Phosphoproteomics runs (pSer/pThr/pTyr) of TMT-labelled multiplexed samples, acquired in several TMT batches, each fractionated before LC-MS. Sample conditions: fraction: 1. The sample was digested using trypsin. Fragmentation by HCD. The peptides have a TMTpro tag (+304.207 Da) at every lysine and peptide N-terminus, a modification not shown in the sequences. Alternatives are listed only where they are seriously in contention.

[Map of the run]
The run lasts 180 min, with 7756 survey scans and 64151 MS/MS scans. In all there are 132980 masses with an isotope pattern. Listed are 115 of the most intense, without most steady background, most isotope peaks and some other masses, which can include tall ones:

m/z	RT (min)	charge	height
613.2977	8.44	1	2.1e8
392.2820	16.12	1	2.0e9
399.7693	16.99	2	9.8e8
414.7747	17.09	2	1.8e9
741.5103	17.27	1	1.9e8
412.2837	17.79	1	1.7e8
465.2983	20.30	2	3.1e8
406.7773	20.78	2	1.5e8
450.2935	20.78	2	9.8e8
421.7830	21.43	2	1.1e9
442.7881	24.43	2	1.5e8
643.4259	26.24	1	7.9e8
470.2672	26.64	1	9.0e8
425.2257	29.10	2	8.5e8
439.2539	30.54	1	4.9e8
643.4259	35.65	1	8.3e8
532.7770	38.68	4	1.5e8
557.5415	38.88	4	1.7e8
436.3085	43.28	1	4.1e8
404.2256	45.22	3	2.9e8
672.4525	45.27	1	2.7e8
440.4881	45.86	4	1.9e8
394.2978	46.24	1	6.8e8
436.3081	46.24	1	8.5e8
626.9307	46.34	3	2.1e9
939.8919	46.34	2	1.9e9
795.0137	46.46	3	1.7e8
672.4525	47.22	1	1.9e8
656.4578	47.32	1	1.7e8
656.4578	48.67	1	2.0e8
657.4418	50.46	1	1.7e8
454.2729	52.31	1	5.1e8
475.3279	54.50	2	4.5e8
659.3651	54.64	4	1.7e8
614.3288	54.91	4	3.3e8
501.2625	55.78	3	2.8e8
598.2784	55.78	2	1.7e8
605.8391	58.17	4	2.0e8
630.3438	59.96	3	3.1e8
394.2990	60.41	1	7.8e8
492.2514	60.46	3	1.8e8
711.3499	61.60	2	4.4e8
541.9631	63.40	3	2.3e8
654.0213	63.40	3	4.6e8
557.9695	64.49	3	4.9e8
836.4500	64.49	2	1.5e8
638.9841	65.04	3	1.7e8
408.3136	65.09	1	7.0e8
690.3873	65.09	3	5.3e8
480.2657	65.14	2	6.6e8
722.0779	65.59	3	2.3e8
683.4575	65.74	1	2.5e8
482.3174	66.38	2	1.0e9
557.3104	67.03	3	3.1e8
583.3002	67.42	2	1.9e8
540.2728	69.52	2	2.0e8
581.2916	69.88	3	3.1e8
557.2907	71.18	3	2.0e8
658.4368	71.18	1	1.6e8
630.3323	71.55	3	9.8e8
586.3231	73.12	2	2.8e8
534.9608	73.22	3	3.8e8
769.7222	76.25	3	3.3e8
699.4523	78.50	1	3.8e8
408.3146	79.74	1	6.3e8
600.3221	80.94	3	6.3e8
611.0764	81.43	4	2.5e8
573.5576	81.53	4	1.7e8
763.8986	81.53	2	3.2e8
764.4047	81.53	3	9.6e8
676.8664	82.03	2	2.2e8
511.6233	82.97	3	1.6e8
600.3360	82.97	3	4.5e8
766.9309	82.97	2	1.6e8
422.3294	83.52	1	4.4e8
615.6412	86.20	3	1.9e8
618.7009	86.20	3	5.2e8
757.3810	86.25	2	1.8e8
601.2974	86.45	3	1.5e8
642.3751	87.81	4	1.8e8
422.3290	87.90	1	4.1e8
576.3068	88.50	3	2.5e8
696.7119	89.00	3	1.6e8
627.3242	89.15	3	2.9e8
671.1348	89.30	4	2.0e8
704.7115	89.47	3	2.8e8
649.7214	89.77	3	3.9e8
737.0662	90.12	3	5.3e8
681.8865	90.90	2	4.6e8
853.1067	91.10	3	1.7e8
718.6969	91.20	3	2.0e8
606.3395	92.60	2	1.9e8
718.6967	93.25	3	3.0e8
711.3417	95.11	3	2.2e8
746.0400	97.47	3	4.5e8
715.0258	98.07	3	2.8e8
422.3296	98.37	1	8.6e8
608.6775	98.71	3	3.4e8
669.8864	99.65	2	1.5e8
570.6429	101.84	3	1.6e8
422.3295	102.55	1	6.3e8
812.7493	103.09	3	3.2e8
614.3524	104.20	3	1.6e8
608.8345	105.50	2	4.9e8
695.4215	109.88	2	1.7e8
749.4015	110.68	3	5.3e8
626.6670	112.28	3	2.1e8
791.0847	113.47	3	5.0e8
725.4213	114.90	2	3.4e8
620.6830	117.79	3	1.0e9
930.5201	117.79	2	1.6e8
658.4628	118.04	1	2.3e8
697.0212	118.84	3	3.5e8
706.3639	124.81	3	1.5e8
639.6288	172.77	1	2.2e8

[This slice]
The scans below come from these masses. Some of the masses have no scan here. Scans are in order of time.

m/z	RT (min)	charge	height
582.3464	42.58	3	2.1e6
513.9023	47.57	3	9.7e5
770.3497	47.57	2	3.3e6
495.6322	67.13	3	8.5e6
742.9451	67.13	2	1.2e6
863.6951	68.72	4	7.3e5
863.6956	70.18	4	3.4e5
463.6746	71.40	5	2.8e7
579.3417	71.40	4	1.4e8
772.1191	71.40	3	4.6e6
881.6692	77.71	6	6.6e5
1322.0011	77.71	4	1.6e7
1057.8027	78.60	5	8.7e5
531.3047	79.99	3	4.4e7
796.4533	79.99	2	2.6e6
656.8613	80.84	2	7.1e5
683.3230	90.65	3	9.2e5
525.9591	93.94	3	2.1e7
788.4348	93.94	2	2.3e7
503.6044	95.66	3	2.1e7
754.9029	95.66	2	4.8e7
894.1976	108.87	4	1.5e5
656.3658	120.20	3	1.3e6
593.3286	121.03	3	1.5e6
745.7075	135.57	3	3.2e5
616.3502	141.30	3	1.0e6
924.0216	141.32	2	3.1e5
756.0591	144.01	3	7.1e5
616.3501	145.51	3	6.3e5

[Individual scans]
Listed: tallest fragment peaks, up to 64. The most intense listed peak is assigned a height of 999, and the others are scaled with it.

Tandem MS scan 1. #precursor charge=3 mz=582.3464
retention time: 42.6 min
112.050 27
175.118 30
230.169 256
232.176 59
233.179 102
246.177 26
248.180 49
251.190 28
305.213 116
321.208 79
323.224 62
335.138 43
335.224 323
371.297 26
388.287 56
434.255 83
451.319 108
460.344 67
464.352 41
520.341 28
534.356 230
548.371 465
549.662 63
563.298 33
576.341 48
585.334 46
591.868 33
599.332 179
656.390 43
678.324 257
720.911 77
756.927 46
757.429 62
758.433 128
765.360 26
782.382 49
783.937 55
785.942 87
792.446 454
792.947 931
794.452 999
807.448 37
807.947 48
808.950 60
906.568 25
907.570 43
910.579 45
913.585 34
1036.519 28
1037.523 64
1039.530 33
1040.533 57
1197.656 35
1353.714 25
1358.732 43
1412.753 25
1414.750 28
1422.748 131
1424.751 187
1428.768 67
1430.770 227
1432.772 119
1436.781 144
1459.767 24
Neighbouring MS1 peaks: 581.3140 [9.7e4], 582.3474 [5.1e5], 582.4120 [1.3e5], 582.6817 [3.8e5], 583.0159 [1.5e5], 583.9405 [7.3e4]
Suggested sequence: EEDSKPK
Confidence: 0.99
Annotation: tag ion = 305.213; b1 = 434.255; y1 = 451.319; y4(2+) = 534.356; y2 = 548.371; b2 = 563.298; precursor-H2O(3+) = 576.341; y5(2+) = 591.868; b5(2+) = 599.332; y6(2+) = 656.390; b3 = 678.324; b4 = 765.360; b5 = 1197.656

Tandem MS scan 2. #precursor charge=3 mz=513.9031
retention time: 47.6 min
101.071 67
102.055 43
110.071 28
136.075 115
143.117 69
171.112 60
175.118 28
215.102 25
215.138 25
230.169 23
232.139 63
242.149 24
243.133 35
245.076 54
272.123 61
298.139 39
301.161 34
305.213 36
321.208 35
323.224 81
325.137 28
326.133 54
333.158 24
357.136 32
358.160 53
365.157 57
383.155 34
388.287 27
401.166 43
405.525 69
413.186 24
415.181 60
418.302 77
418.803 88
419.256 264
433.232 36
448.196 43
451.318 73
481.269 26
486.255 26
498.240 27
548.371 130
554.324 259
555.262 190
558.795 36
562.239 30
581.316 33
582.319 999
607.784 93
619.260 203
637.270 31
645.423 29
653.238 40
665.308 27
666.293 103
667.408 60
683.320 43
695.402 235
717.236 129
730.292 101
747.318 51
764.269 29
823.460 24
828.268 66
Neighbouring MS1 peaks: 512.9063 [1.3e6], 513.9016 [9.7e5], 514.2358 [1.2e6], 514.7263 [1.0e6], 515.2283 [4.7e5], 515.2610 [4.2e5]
Suggested sequence: GGYLQGNM(+15.99)S(+79.97)GR
Confidence: 0.99
Annotation: imm(Q) = 101.071; imm(Y) = 136.075; y1 = 175.118; y2 = 232.139; internal LQ = 242.149; y3-H3PO4 = 301.161; tag ion = 305.213; b2 = 419.256; y4-H3PO4 = 448.196; a3 = 554.324; y5-H3PO4 = 562.239; b3 = 582.319; y6-H3PO4 = 619.260; y6-CH4SO = 653.238; a4 = 667.408; b4 = 695.402; y6 = 717.236; y7-H3PO4 = 747.318; b5 = 823.460; y7-NH3 = 828.268

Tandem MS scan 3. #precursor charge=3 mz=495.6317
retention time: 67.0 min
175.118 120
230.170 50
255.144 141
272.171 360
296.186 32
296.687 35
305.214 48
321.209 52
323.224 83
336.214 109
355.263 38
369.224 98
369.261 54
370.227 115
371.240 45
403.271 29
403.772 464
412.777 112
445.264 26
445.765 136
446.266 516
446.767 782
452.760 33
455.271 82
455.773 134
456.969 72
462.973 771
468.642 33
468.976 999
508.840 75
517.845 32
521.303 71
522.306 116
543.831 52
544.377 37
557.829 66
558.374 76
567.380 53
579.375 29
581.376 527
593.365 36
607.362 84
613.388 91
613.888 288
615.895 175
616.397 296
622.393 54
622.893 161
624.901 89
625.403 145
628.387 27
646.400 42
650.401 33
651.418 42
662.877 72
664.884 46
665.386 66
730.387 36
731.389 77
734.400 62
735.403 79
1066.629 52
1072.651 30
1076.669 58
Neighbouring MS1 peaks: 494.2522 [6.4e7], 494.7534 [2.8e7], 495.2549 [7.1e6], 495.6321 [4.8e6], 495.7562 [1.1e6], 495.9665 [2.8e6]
Suggested sequence: KS(+79.97)PLVPR
Confidence: 0.99
Annotation: y1 = 175.118; y2-NH3 = 255.144; y2 = 272.171; tag ion = 305.214; b1(2+) = 369.261; y3 = 371.240; b2-H3PO4(2+) = 403.772; b2(2+) = 452.760; precursor-H3PO4(3+) = 462.973; b4-H3PO4(2+) = 508.840; b4(2+) = 557.829; b5-H3PO4(2+) = 558.374; y5 = 581.376; b5(2+) = 607.362; y6-H3PO4 = 650.401

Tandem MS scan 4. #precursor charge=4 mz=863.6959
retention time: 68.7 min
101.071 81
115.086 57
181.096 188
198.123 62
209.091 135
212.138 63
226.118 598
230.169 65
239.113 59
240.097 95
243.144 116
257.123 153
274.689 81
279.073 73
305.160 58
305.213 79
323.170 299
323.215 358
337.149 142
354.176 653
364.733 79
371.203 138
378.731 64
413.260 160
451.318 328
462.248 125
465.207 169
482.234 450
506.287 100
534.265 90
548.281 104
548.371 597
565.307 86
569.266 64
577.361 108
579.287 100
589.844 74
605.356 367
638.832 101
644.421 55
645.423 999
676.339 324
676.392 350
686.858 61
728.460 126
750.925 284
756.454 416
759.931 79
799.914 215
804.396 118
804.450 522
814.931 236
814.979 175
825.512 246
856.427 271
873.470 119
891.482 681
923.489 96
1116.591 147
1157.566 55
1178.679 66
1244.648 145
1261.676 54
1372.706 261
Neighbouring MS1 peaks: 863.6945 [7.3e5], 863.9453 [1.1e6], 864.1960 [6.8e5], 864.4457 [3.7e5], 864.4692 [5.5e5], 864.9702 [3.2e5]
Suggested sequence: GSGVAQSPQQQPQQQPPQPQQPT(+79.97)PPK
Confidence: 0.99
Annotation: imm(Q) = 101.071; internal PQ-CO = 198.123; internal PQ = 226.118; internal QQ = 257.123; y2(2+) = 274.689; internal PT(+79.97) = 279.073; tag ion = 305.213; internal QPP = 323.170; y3(2+) = 323.215; internal PQQ = 354.176; y4-H3PO4(2+) = 364.733; y5-H3PO4(2+) = 413.260; y1 = 451.318; y5(2+) = 462.248; internal PQQQ = 482.234; b3 = 506.287; internal PPQPQ = 548.281; y2 = 548.371; a4 = 577.361; internal PQQQP = 579.287; y8-H3PO4(2+) = 589.844; b4 = 605.356; y8(2+) = 638.832; y3 = 645.423; internal PQQQPP = 676.339; b5 = 676.392; y4-H3PO4 = 728.460; y11-H3PO4(2+) = 750.925; y11(2+) = 799.914; b6 = 804.450; y5-H3PO4 = 825.512; b7-H2O = 873.470; b7 = 891.482; y5 = 923.489; b9 = 1116.591; y8-H3PO4 = 1178.679; b10 = 1244.648; b11 = 1372.706

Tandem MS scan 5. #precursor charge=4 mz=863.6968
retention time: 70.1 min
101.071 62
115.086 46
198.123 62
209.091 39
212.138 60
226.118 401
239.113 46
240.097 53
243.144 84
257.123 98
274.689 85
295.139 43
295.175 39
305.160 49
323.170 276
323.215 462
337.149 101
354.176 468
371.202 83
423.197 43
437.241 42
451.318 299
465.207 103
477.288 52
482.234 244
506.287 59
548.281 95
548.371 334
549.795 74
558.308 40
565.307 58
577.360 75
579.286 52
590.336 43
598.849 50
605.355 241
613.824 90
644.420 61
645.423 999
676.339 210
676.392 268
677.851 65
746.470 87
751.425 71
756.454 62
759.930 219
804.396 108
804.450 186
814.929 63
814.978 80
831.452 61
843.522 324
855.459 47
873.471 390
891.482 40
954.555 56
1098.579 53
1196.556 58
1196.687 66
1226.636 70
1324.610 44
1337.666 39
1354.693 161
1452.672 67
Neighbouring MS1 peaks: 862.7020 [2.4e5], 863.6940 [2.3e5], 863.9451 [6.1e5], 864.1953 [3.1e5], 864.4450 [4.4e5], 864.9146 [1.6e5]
The same precursor as scan 4. A modification may sit on another residue here, which would move the fragments between the two sites. Recurring here: that scan's b4, b5, b6, y1, y2, y2(2+), y3 and y3(2+).
Suggested sequence: GSGVAQS(+79.97)PQQQPQQQPPQPQQPTPPK
Confidence: 0.98
Annotation: imm(Q) = 101.071; internal PQ-CO = 198.123; internal PQ = 226.118; internal QQ = 257.123; y2(2+) = 274.689; internal QPP = 323.170; y3(2+) = 323.215; internal PQQ = 354.176; y1 = 451.318; y6-H2O(2+) = 477.288; internal PQQQ = 482.234; b3 = 506.287; internal PPQPQ = 548.281; y2 = 548.371; a4 = 577.360; internal PQQQP = 579.286; y8-NH3(2+) = 590.336; y8(2+) = 598.849; b4 = 605.355; y3 = 645.423; internal PQQQPP = 676.339; b5 = 676.392; y4 = 746.470; y11(2+) = 759.930; b6 = 804.450; y5 = 843.522; b7-H3PO4 = 873.471; y6-NH3 = 954.555; b9-H3PO4 = 1098.579; b9 = 1196.556; y8 = 1196.687; b10-H3PO4 = 1226.636; b10 = 1324.610; b11-H3PO4 = 1354.693; b11 = 1452.672

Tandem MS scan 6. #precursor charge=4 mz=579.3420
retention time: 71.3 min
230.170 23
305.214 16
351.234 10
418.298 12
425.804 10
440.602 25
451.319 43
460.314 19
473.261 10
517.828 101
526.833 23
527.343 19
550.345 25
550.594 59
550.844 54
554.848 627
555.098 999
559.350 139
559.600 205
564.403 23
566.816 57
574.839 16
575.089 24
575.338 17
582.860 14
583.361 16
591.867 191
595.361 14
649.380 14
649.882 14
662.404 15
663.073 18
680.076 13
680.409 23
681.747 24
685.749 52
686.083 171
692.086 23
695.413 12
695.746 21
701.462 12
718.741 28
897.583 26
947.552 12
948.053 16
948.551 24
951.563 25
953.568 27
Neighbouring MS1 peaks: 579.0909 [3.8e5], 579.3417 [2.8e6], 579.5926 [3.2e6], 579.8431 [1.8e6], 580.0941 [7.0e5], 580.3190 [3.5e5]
Suggested sequence: LKS(+79.97)DERPVHIK
Confidence: 0.99
Annotation: tag ion = 305.214; y3(2+) = 351.234; b1 = 418.298; b2(2+) = 425.804; y1 = 451.319; b3-H3PO4(2+) = 460.314; b6(3+) = 473.261; b4-H3PO4(2+) = 517.828; y6(2+) = 527.343; precursor-H3PO4(4+) = 554.848; precursor-H3PO4(4+) iso1 = 555.098; y2 = 564.403; b4(2+) = 566.816; precursor-H2O(4+) = 574.839; precursor-NH3(4+) = 575.089; precursor-NH3(4+) iso1 = 575.338; y7-H2O(2+) = 582.860; y7-H2O(2+) iso1 = 583.361; y7(2+) = 591.867; y8(2+) = 649.380; y8(2+) iso1 = 649.882; y3 = 701.462; y5 = 897.583

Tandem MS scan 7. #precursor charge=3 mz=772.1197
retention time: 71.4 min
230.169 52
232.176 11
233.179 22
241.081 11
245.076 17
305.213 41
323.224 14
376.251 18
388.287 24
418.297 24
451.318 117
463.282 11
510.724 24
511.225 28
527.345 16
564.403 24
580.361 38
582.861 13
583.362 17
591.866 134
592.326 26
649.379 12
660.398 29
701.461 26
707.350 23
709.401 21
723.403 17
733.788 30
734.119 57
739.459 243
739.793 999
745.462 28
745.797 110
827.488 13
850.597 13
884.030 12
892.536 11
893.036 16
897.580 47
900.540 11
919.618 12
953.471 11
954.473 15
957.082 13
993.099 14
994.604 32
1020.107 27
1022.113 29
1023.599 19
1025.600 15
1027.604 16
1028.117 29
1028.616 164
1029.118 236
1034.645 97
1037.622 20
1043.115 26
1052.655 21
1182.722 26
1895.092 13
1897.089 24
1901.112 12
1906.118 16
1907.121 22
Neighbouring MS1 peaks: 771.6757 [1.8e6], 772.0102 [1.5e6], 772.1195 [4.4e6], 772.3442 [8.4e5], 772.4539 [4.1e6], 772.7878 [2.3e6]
Same neutral mass as scan 6, in a different charge state and at about the same time. Shared peaks include scan 6's b1, y1, y2, y3, y5, y6(2+), y7(2+) and y8(2+).
Suggested sequence: LKS(+79.97)DERPVHIK
Confidence: 0.99
Annotation: tag ion = 305.213; b1 = 418.297; y1 = 451.318; y6(2+) = 527.345; y2 = 564.403; y7-H2O(2+) = 582.861; y7-H2O(2+) iso1 = 583.362; y7(2+) = 591.866; y8(2+) = 649.379; b6-H3PO4(2+) = 660.398; y3 = 701.461; precursor-H3PO4(3+) = 739.459; b2 = 850.597; y5 = 897.580; b3-H3PO4 = 919.618; b4-H3PO4 = 1034.645; y7 = 1182.722

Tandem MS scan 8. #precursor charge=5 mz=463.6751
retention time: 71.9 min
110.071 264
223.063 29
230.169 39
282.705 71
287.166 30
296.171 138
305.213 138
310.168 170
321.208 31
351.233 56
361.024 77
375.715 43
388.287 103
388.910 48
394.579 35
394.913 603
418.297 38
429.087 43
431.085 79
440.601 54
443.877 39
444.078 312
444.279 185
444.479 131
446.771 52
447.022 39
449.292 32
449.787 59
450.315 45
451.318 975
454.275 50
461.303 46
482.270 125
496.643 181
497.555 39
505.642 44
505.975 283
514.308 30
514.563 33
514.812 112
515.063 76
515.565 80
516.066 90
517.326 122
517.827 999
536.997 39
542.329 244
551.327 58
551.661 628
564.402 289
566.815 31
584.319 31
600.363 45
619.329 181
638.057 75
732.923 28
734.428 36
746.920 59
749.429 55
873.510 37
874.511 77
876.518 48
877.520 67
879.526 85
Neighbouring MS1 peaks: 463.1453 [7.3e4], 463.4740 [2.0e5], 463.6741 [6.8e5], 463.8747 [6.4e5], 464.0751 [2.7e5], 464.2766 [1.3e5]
Same neutral mass as scan 6, in a different charge state. Shared peaks include that scan's b1, b4(2+), y1, y2 and y3(2+).
Suggested sequence: LKS(+79.97)DERPVHIK
Confidence: 0.95
Annotation: imm(H) = 110.071; y2(2+) = 282.705; tag ion = 305.213; y3(2+) = 351.233; y7(3+) = 394.913; b1 = 418.297; precursor-H3PO4(5+) = 444.078; precursor-H3PO4(5+) iso1 = 444.279; precursor-H3PO4(5+) iso2 = 444.479; y5(2+) = 449.292; y1 = 451.318; internal ERPV = 482.270; b4-H3PO4(2+) = 517.827; y2 = 564.402; b4(2+) = 566.815; b9(3+) = 584.319

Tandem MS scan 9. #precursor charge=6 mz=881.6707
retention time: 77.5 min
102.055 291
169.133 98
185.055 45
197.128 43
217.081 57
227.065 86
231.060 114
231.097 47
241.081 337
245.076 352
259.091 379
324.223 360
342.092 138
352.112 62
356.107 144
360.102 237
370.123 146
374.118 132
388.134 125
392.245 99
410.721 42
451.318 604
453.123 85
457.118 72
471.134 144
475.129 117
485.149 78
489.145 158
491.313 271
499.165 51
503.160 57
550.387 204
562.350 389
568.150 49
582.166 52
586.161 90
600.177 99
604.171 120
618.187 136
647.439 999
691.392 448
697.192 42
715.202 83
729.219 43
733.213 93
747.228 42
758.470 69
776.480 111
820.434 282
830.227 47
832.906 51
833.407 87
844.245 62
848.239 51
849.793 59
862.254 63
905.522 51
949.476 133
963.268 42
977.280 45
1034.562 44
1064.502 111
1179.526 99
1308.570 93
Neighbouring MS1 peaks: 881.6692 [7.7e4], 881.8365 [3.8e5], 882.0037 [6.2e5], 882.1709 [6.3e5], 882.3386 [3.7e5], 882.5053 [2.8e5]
Suggested sequence: SVAEEEDDEEEDEDDEDEDDEEEDDEDDDEEEEEEEPVK
Confidence: 0.90
Annotation: imm(E) = 102.055; internal PV-CO = 169.133; internal PV = 197.128; internal ED-CO = 217.081; internal ED-H2O = 227.065; internal DD = 231.060; internal EE-CO = 231.097; internal EE-H2O = 241.081; internal ED = 245.076; internal EE = 259.091; y3(2+) = 324.223; internal EDD-H2O = 342.092; internal EED-H2O = 356.107; internal EDD = 360.102; internal EEE-H2O = 370.123; internal EED = 374.118; internal EEE = 388.134; b1 = 392.245; y1 = 451.318; internal DEDD = 475.129; internal EEDD = 489.145; b2 = 491.313; internal EEED = 503.160; y2 = 550.387; b3 = 562.350; y3 = 647.439; b4 = 691.392; y4-H2O = 758.470; y4 = 776.480; b5 = 820.434; y5 = 905.522; b6 = 949.476; y6 = 1034.562; b7 = 1064.502; b8 = 1179.526; b9 = 1308.570

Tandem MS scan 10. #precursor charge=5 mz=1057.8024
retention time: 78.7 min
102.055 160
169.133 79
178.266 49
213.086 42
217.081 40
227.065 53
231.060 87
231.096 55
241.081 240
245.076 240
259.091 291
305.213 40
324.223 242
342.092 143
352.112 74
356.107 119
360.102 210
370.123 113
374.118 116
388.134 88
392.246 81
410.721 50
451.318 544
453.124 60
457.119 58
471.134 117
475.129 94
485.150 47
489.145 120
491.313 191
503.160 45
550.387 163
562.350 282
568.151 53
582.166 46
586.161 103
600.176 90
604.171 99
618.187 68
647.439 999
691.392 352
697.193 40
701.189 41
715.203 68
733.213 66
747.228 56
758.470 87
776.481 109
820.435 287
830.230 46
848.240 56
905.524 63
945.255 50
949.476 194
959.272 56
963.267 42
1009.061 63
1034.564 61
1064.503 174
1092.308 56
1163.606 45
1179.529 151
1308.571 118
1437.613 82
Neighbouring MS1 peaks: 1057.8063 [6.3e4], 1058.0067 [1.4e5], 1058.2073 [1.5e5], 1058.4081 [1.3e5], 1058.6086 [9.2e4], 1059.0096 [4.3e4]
The same neutral mass as scan 9, in a different charge state. Recurring here: that scan's b9, y1, y2, y3, y3(2+), y4, y5 and y6.
Suggested sequence: SVAEEEDDEEEDEDDEDEDDEEEDDEDDDEEEEEEEPVK
Confidence: 0.90
Annotation: imm(E) = 102.055; internal ED-CO = 217.081; internal ED-H2O = 227.065; internal DD = 231.060; internal EE-CO = 231.096; internal EE-H2O = 241.081; internal ED = 245.076; internal EE = 259.091; tag ion = 305.213; y3(2+) = 324.223; internal EDD-H2O = 342.092; internal EED-H2O = 356.107; internal EDD = 360.102; internal EEE-H2O = 370.123; internal EED = 374.118; internal EEE = 388.134; b1 = 392.246; y1 = 451.318; internal DEDD = 475.129; internal EEDD = 489.145; b2 = 491.313; internal EEED = 503.160; y2 = 550.387; b3 = 562.350; y3 = 647.439; b4 = 691.392; y4-H2O = 758.470; y4 = 776.481; b5 = 820.435; y5 = 905.524; b6 = 949.476; y6 = 1034.564; b7 = 1064.503; y7 = 1163.606; b8 = 1179.529; b9 = 1308.571; b10 = 1437.613

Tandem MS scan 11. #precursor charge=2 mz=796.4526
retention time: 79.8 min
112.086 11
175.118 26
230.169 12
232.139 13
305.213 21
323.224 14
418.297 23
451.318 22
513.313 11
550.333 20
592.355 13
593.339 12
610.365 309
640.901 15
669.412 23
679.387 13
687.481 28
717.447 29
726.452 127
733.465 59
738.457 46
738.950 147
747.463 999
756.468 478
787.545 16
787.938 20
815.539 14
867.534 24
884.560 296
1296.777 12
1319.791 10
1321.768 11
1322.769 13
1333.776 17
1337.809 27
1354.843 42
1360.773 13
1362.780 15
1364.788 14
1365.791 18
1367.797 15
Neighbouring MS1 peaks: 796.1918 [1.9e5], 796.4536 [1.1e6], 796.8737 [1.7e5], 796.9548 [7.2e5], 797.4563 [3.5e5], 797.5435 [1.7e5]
Suggested sequence: LLRQS(+79.97)PPLAGR
Confidence: 0.99
Annotation: imm(R-NH3) = 112.086; y1 = 175.118; y2 = 232.139; tag ion = 305.213; b1 = 418.297; y5 = 513.313; y6-NH3 = 593.339; y6 = 610.365; y7-H3PO4 = 679.387; b3 = 687.481; precursor-H3PO4(2+) = 747.463; a4 = 787.545; precursor-NH3(2+) = 787.938; b4 = 815.539; b5-H3PO4 = 884.560; b9 = 1360.773

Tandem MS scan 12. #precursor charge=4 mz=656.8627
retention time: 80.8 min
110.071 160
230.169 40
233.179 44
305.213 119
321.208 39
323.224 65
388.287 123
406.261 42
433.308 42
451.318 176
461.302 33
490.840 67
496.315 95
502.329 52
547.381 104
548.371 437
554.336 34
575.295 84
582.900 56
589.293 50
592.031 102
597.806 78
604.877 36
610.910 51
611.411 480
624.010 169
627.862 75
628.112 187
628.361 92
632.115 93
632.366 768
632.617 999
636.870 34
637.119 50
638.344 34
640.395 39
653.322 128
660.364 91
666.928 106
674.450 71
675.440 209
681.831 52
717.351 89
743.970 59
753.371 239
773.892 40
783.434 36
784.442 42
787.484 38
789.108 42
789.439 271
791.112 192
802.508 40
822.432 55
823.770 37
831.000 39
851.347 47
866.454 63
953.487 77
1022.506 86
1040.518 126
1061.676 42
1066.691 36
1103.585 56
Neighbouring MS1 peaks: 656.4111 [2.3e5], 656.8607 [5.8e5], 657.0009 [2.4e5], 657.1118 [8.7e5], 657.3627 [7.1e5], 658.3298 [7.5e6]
Suggested sequence: TYS(+79.97)DISSHQGALKPK
Confidence: 0.95
Annotation: imm(H) = 110.071; tag ion = 305.213; b1 = 406.261; y1-H2O = 433.308; y1 = 451.318; y3(2+) = 490.840; y8(3+) = 496.315; y4(2+) = 547.381; y2 = 548.371; y10(3+) = 554.336; y5(2+) = 582.900; b8-H3PO4(2+) = 589.293; y11(3+) = 592.031; y6(2+) = 611.411; precursor-H3PO4(4+) = 632.366; precursor-H3PO4(4+) iso1 = 632.617; b3-H3PO4 = 638.344; b9-H3PO4(2+) = 653.322; y7-NH3(2+) = 666.928; internal GALK = 674.450; y7(2+) = 675.440; b10-H3PO4(2+) = 681.831; b11-H3PO4(2+) = 717.351; y8(2+) = 743.970; b4-H3PO4 = 753.371; b12-H3PO4(2+) = 773.892; y9(2+) = 787.484; y10(2+) = 831.000; b4 = 851.347; b5-H3PO4 = 866.454; b6-H3PO4 = 953.487; b7-H3PO4 = 1040.518

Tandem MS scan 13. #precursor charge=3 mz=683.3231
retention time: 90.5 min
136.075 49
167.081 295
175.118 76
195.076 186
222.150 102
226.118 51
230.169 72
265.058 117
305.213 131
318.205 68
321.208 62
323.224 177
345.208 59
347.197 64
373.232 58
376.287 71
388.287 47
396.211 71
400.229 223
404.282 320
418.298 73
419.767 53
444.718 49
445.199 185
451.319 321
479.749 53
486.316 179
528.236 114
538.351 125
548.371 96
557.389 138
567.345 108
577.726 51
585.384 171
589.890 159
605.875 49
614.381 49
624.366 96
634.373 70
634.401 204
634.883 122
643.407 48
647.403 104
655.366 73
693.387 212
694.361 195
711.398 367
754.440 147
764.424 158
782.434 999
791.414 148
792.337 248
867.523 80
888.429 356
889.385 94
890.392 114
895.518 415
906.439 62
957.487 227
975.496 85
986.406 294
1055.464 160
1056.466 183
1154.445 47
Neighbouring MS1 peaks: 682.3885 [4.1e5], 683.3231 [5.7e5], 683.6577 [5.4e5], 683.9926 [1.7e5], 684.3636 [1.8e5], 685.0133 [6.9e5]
Suggested sequence: VYGSAIPS(+79.97)PPQS(+79.97)PQR
Confidence: 0.99
Annotation: imm(Y) = 136.075; y1 = 175.118; internal PQ = 226.118; internal PS(+79.97) = 265.058; tag ion = 305.213; a1 = 376.287; y7-H3PO4(2+) = 396.211; y3 = 400.229; b1 = 404.282; y7(2+) = 445.199; y9-H3PO4(2+) = 528.236; b2 = 567.345; b3 = 624.366; b4-H2O = 693.387; y6-H3PO4 = 694.361; b4 = 711.398; a5 = 754.440; b5-H2O = 764.424; b5 = 782.434; y7-H3PO4 = 791.414; y6 = 792.337; a6 = 867.523; y7 = 889.385; b6 = 895.518; y9-H3PO4 = 1055.464; y9-H3PO4 iso1 = 1056.466

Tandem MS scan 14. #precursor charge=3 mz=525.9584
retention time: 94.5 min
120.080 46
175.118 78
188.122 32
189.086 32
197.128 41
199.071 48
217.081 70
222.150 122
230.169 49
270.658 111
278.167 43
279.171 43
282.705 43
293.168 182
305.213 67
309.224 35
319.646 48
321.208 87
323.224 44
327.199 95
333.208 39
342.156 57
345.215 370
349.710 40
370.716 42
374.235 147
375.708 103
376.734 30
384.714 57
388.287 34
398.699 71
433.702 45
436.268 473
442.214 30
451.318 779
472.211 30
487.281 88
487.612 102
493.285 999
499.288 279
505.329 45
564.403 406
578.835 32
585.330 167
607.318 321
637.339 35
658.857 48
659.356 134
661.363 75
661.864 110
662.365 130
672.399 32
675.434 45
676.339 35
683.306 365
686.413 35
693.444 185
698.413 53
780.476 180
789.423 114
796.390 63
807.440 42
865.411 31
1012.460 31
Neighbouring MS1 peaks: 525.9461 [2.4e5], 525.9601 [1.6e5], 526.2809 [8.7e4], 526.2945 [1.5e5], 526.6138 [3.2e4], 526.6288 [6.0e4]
Suggested sequence: S(+79.97)PNLSEIK
Confidence: 0.99
Annotation: y2(2+) = 282.705; tag ion = 305.213; y1 = 451.318; b1 = 472.211; y2 = 564.403; b3-H3PO4 = 585.330; y3-H2O = 675.434; b3 = 683.306; y3 = 693.444; b4-H3PO4 = 698.413; y4 = 780.476; b4 = 796.390; b5-H2O = 865.411; b6 = 1012.460

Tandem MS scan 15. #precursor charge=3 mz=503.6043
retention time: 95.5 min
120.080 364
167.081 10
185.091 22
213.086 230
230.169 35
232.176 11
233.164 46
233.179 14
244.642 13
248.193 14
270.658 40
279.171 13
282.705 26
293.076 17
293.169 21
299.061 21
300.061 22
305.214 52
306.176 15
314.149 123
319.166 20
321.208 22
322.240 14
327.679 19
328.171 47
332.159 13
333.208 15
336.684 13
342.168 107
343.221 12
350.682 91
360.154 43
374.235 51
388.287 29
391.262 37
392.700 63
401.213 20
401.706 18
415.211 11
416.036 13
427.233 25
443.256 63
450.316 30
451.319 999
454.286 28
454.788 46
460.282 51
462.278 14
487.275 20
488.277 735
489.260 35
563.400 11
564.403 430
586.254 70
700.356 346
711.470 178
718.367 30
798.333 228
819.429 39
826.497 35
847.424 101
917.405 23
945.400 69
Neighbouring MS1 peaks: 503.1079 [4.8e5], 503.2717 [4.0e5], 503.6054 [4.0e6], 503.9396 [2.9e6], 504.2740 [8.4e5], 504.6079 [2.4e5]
Suggested sequence: S(+79.97)NPDFLK
Confidence: 0.99
Annotation: imm(F) = 120.080; internal PD-CO = 185.091; internal PD = 213.086; y2(2+) = 282.705; tag ion = 305.214; internal PDF = 360.154; y1 = 451.319; y5(2+) = 462.278; b2-H3PO4 = 488.277; y2 = 564.403; b2 = 586.254; b4-H3PO4 = 700.356; y3 = 711.470; b4 = 798.333; y4 = 826.497; b5-H3PO4 = 847.424; a5 = 917.405; b5 = 945.400

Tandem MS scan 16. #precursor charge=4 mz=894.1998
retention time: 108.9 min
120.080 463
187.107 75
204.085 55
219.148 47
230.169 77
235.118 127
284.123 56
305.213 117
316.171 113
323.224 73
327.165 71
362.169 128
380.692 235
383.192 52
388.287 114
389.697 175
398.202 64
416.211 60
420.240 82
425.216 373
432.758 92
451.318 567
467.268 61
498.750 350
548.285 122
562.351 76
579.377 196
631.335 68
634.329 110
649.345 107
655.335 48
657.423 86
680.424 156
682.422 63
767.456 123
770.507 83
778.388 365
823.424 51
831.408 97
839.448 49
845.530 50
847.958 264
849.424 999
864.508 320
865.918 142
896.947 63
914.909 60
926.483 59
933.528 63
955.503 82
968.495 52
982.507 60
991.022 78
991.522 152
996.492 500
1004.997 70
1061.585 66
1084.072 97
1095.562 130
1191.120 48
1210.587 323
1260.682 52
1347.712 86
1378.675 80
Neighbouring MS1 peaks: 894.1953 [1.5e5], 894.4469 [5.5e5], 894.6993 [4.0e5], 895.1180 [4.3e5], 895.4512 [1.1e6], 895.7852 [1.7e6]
Suggested sequence: DQTEAFVDVSVASQPHLSAQQS(+79.97)PSTQK
Confidence: 0.99
Annotation: imm(F) = 120.080; internal VS = 187.107; internal PH = 235.118; tag ion = 305.213; internal FVD = 362.169; b1 = 420.240; y5(2+) = 432.758; y1 = 451.318; y6-H3PO4(2+) = 467.268; y2-NH3 = 562.351; y2 = 579.377; b3-H2O = 631.335; internal PHLSAQ = 634.329; b3 = 649.345; y3 = 680.424; y4 = 767.456; b4 = 778.388; b5-H2O = 831.408; y13-H3PO4(2+) = 847.958; b5 = 849.424; y5 = 864.508; y13(2+) = 896.947; y6-H3PO4 = 933.528; y15-H3PO4(2+) = 955.503; a6 = 968.495; y16-H3PO4(2+) = 991.022; y16-H3PO4(2+) iso1 = 991.522; b6 = 996.492; y7-H3PO4 = 1061.585; y18-H3PO4(2+) = 1084.072; b7 = 1095.562; y20-H3PO4(2+) = 1191.120; b8 = 1210.587; y9-H3PO4 = 1260.682; y10-H3PO4 = 1347.712; b10-H2O = 1378.675

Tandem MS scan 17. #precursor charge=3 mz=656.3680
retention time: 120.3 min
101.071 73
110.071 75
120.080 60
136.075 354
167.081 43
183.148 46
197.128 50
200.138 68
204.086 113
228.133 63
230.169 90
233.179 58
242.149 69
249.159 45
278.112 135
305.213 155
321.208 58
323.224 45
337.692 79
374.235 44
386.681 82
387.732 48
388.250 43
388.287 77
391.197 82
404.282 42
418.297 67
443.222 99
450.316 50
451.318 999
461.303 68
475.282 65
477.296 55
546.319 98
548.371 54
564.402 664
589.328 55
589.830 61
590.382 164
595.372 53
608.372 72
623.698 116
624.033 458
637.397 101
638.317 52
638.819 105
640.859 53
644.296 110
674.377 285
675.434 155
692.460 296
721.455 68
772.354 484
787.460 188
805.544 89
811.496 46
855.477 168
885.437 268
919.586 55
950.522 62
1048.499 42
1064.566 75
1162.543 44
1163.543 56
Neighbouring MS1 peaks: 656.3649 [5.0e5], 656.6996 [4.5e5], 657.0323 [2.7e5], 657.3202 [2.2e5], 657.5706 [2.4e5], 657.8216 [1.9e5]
Suggested sequence: S(+79.97)TAQLYNLQLK
Confidence: 0.85
Also possible: ST(+79.97)AQLYNLQLK (0.15)
Positional isomers that this scan does not fully resolve.
Annotation, assuming the first: imm(Q) = 101.071; imm(Y) = 136.075; internal NL-CO = 200.138; internal NL = 228.133; internal QL = 242.149; internal YN = 278.112; tag ion = 305.213; internal LYN = 391.197; y1 = 451.318; b2-H3PO4 = 475.282; b3-H3PO4 = 546.319; y2 = 564.402; b3 = 644.296; b4-H3PO4 = 674.377; y3-NH3 = 675.434; y3 = 692.460; b4 = 772.354; b5-H3PO4 = 787.460; y4 = 805.544; b5 = 885.437; y5 = 919.586; b6-H3PO4 = 950.522; b6 = 1048.499; b7-H3PO4 = 1064.566; b7 = 1162.543; b7 iso1 = 1163.543

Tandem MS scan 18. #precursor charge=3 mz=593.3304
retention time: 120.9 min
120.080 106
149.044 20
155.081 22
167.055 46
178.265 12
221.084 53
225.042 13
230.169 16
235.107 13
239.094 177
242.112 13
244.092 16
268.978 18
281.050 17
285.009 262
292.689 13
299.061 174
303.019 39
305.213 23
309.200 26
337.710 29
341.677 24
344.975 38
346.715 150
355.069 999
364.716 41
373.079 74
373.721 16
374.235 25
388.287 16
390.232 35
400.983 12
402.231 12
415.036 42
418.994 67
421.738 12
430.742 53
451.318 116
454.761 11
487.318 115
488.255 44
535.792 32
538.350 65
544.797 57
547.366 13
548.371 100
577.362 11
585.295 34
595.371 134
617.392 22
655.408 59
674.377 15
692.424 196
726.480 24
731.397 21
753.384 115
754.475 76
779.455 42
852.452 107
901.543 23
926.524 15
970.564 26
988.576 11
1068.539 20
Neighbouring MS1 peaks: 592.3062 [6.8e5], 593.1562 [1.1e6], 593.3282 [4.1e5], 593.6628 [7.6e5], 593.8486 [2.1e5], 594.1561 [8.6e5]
Suggested sequence: S(+79.97)LPAVFSPGSK
Confidence: 0.95
Annotation: imm(F) = 120.080; internal SPG = 242.112; tag ion = 305.213; y4-H2O(2+) = 337.710; y4(2+) = 346.715; y5(2+) = 390.232; y1 = 451.318; y6-H2O(2+) = 454.761; b2-H3PO4 = 487.318; y2 = 538.350; y3-H2O = 577.362; b2 = 585.295; y3 = 595.371; b4-H3PO4 = 655.408; y4 = 692.424; b4 = 753.384; b5-H3PO4 = 754.475; y5 = 779.455; b5 = 852.452; b6-H3PO4 = 901.543; y6 = 926.524; b7-H3PO4 = 988.576; b7-H2O = 1068.539

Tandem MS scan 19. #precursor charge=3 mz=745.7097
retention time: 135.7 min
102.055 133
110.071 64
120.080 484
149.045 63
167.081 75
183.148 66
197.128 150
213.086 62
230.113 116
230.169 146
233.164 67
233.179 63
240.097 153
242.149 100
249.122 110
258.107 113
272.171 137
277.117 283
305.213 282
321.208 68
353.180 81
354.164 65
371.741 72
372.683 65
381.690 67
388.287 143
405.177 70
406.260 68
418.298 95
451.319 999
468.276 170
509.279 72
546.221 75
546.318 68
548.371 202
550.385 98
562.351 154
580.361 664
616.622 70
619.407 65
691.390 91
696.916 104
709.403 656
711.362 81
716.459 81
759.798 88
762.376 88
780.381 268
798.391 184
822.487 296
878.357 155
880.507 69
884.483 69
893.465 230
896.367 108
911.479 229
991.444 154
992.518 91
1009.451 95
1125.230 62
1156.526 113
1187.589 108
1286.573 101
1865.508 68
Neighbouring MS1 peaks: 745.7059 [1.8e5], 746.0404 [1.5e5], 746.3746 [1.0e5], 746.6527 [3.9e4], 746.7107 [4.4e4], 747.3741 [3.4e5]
Suggested sequence: YSS(+79.97)SSLFEQLEEK
Confidence: 0.50
Also possible: YS(+79.97)SSSLFEQLEEK (0.35); YSSS(+79.97)SLFEQLEEK (0.10)
Positional isomers that this scan does not fully resolve.
Annotation, assuming the first: imm(E) = 102.055; imm(F) = 120.080; internal EQ-CO = 230.113; internal EQ-H2O = 240.097; internal QL = 242.149; internal FE-CO = 249.122; internal EQ = 258.107; internal FE = 277.117; tag ion = 305.213; internal FEQ = 405.177; y1 = 451.319; b1 = 468.276; y2-H2O = 562.351; y2 = 580.361; y3-H2O = 691.390; y3 = 709.403; b4-H3PO4 = 711.362; b5-H3PO4 = 798.391; y4 = 822.487; b5-H2O = 878.357; b5 = 896.367; b6-H3PO4 = 911.479; b6-H2O = 991.444; b6 = 1009.451; b7 = 1156.526; b8-H3PO4 = 1187.589

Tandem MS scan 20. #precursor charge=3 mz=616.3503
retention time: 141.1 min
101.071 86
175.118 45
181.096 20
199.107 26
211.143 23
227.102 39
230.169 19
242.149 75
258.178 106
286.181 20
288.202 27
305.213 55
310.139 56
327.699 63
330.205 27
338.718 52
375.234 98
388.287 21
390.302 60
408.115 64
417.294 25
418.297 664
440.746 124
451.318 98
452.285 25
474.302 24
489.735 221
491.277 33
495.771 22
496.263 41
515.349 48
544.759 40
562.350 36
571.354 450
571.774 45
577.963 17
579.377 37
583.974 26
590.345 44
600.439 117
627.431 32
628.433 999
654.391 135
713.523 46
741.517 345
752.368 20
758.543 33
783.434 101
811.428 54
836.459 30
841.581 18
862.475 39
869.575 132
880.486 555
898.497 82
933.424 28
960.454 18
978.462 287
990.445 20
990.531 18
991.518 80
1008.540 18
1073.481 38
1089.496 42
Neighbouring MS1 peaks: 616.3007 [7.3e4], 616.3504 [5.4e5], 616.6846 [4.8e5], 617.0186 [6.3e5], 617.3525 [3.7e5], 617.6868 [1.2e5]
Suggested sequence: LPLLQPET(+79.97)PVSLR
Confidence: 0.99
Annotation: imm(Q) = 101.071; y1 = 175.118; internal PE-CO = 199.107; internal PL = 211.143; internal PE = 227.102; internal LQ = 242.149; y5(2+) = 286.181; y2 = 288.202; tag ion = 305.213; y6-H3PO4(2+) = 327.699; y3 = 375.234; a1 = 390.302; internal PET(+79.97) = 408.115; b1 = 418.297; y8-H3PO4(2+) = 440.746; internal PLLQ = 452.285; y4 = 474.302; y8(2+) = 489.735; b2 = 515.349; y9-H2O(2+) = 544.759; y5 = 571.354; a3 = 600.439; b3 = 628.433; y6-H3PO4 = 654.391; a4 = 713.523; b4 = 741.517; y6 = 752.368; y7-H3PO4 = 783.434; a5 = 841.581; b5 = 869.575; y8-H3PO4 = 880.486; y8-H2O = 960.454; y8 = 978.462; y9-H3PO4 = 1008.540; y9-NH3 = 1089.496

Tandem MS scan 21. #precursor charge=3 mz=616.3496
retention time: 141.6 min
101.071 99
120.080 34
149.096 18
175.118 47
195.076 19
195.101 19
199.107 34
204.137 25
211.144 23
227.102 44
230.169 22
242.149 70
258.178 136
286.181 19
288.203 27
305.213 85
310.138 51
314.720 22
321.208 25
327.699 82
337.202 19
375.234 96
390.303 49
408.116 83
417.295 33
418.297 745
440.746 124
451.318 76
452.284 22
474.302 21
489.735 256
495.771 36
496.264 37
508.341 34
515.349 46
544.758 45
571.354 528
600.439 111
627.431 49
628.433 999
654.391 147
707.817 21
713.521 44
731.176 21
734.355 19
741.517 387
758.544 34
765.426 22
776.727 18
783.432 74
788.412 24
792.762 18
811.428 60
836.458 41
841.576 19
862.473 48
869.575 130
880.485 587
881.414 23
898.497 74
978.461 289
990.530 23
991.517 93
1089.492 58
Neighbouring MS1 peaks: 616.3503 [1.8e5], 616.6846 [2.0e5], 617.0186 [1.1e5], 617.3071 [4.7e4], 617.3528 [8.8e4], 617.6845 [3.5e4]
The same precursor as scan 20. Recurring here: scan 20's y1, y2, y3, y4, y5, y5(2+), y8 and y8(2+).
Suggested sequence: LPLLQPET(+79.97)PVSLR
Confidence: 0.99
Annotation: imm(Q) = 101.071; y1 = 175.118; internal PE-CO = 199.107; internal PL = 211.144; internal PE = 227.102; internal LQ = 242.149; y5(2+) = 286.181; y2 = 288.203; tag ion = 305.213; y6-H3PO4(2+) = 327.699; y3 = 375.234; a1 = 390.303; internal PET(+79.97) = 408.116; b1 = 418.297; y8-H3PO4(2+) = 440.746; internal PLLQ = 452.284; y4 = 474.302; y8(2+) = 489.735; b2 = 515.349; y9-H2O(2+) = 544.758; y5 = 571.354; a3 = 600.439; b3 = 628.433; y6-H3PO4 = 654.391; a4 = 713.521; y6-H2O = 734.355; b4 = 741.517; y7-H3PO4 = 783.432; a5 = 841.576; b5 = 869.575; y8-H3PO4 = 880.485; y7 = 881.414; y8 = 978.461; y9-NH3 = 1089.492

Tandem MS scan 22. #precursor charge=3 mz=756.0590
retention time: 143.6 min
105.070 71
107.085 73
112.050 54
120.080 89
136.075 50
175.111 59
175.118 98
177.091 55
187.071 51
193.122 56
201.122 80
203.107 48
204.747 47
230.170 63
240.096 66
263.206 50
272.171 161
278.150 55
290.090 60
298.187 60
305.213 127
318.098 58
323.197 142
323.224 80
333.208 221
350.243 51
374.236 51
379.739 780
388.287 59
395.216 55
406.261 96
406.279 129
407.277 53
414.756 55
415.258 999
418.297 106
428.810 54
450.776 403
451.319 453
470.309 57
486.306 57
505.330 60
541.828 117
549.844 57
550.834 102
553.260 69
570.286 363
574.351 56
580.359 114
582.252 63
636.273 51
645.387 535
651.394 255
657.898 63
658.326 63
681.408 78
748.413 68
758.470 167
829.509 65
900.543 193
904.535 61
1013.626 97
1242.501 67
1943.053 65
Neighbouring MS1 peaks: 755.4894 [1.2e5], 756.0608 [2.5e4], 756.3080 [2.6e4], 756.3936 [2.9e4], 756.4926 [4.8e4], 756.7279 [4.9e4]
Suggested sequence: TPAALAALSLTGSGT(+79.97)PPTAAN
Confidence: 0.50
Also possible: TPAALAALSLTGS(+79.97)GTPPTAAN (0.30); TPAALAALS(+79.97)LTGSGTPPTAAN (0.05); anything else (0.15)
Positional isomers that this scan does not fully resolve.
Annotation, assuming the first: y2-NH3 = 187.071; tag ion = 305.213; b1 = 406.261; y6-NH3 = 553.260; y6 = 570.286; b3 = 574.351; b4 = 645.387; b5 = 758.470; b6 = 829.509; b7 = 900.543; b8 = 1013.626

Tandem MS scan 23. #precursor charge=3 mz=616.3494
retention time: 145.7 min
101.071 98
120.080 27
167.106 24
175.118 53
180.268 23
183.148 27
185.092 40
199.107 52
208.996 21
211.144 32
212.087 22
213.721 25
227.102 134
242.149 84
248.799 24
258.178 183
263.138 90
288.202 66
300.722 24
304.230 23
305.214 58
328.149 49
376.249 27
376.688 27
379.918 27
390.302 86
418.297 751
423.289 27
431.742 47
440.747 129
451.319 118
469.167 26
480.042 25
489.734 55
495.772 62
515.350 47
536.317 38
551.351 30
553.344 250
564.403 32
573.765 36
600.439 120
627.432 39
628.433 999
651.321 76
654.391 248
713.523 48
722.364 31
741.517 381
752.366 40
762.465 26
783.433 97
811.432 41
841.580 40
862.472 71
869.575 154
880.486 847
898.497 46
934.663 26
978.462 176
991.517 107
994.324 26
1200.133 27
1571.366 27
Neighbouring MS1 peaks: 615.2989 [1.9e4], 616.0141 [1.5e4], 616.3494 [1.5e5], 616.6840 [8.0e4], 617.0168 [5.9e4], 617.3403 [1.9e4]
Same precursor as scan 21, but 4 min later. A modification may sit on another residue here, which would move the fragments between the two sites. Recurring here: scan 21's b2, b3, b4, b5, y1, y2, y8 and y8(2+).
Suggested sequence: LPLLQPETPVS(+79.97)LR
Confidence: 0.98
Annotation: imm(Q) = 101.071; y1 = 175.118; internal PL-CO = 183.148; internal TP = 199.107; internal PL = 211.144; internal PE = 227.102; internal LQ = 242.149; y2 = 288.202; tag ion = 305.214; internal PET = 328.149; y6(2+) = 376.688; a1 = 390.302; b1 = 418.297; y8-H3PO4(2+) = 440.747; y8(2+) = 489.734; b2 = 515.350; y5-H3PO4 = 553.344; a3 = 600.439; b3 = 628.433; y5 = 651.321; y6-H3PO4 = 654.391; a4 = 713.523; b4 = 741.517; y6 = 752.366; y7-H3PO4 = 783.433; a5 = 841.580; b5 = 869.575; y8-H3PO4 = 880.486; y8 = 978.462

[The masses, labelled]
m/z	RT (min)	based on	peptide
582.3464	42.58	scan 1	EEDSKPK
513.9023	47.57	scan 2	GGYLQGNM(+15.99)S(+79.97)GR
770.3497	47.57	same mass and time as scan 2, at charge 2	GGYLQGNM(+15.99)S(+79.97)GR
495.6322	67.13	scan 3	KS(+79.97)PLVPR
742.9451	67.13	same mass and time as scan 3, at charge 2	KS(+79.97)PLVPR
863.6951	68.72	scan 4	GSGVAQSPQQQPQQQPPQPQQPT(+79.97)PPK
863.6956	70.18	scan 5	GSGVAQS(+79.97)PQQQPQQQPPQPQQPTPPK
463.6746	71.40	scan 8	LKS(+79.97)DERPVHIK
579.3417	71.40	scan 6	LKS(+79.97)DERPVHIK
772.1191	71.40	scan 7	LKS(+79.97)DERPVHIK
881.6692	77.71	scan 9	SVAEEEDDEEEDEDDEDEDDEEEDDEDDDEEEEEEEPVK
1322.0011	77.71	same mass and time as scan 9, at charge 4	SVAEEEDDEEEDEDDEDEDDEEEDDEDDDEEEEEEEPVK
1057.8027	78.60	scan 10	SVAEEEDDEEEDEDDEDEDDEEEDDEDDDEEEEEEEPVK
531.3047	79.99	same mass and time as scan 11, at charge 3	LLRQS(+79.97)PPLAGR
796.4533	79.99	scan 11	LLRQS(+79.97)PPLAGR
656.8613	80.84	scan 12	TYS(+79.97)DISSHQGALKPK
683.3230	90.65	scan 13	VYGSAIPS(+79.97)PPQS(+79.97)PQR
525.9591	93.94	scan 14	S(+79.97)PNLSEIK
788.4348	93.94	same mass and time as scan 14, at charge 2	S(+79.97)PNLSEIK
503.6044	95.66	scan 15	S(+79.97)NPDFLK
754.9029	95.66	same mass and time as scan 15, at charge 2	S(+79.97)NPDFLK
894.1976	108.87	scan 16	DQTEAFVDVSVASQPHLSAQQS(+79.97)PSTQK
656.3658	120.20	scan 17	S(+79.97)TAQLYNLQLK (site uncertain)
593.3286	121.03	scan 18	S(+79.97)LPAVFSPGSK
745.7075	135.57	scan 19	YSS(+79.97)SSLFEQLEEK (site uncertain)
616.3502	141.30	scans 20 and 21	LPLLQPET(+79.97)PVSLR
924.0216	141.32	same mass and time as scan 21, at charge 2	LPLLQPET(+79.97)PVSLR
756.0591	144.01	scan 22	TPAALAALSLTGSGT(+79.97)PPTAAN (site uncertain)
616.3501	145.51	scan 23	LPLLQPETPVS(+79.97)LR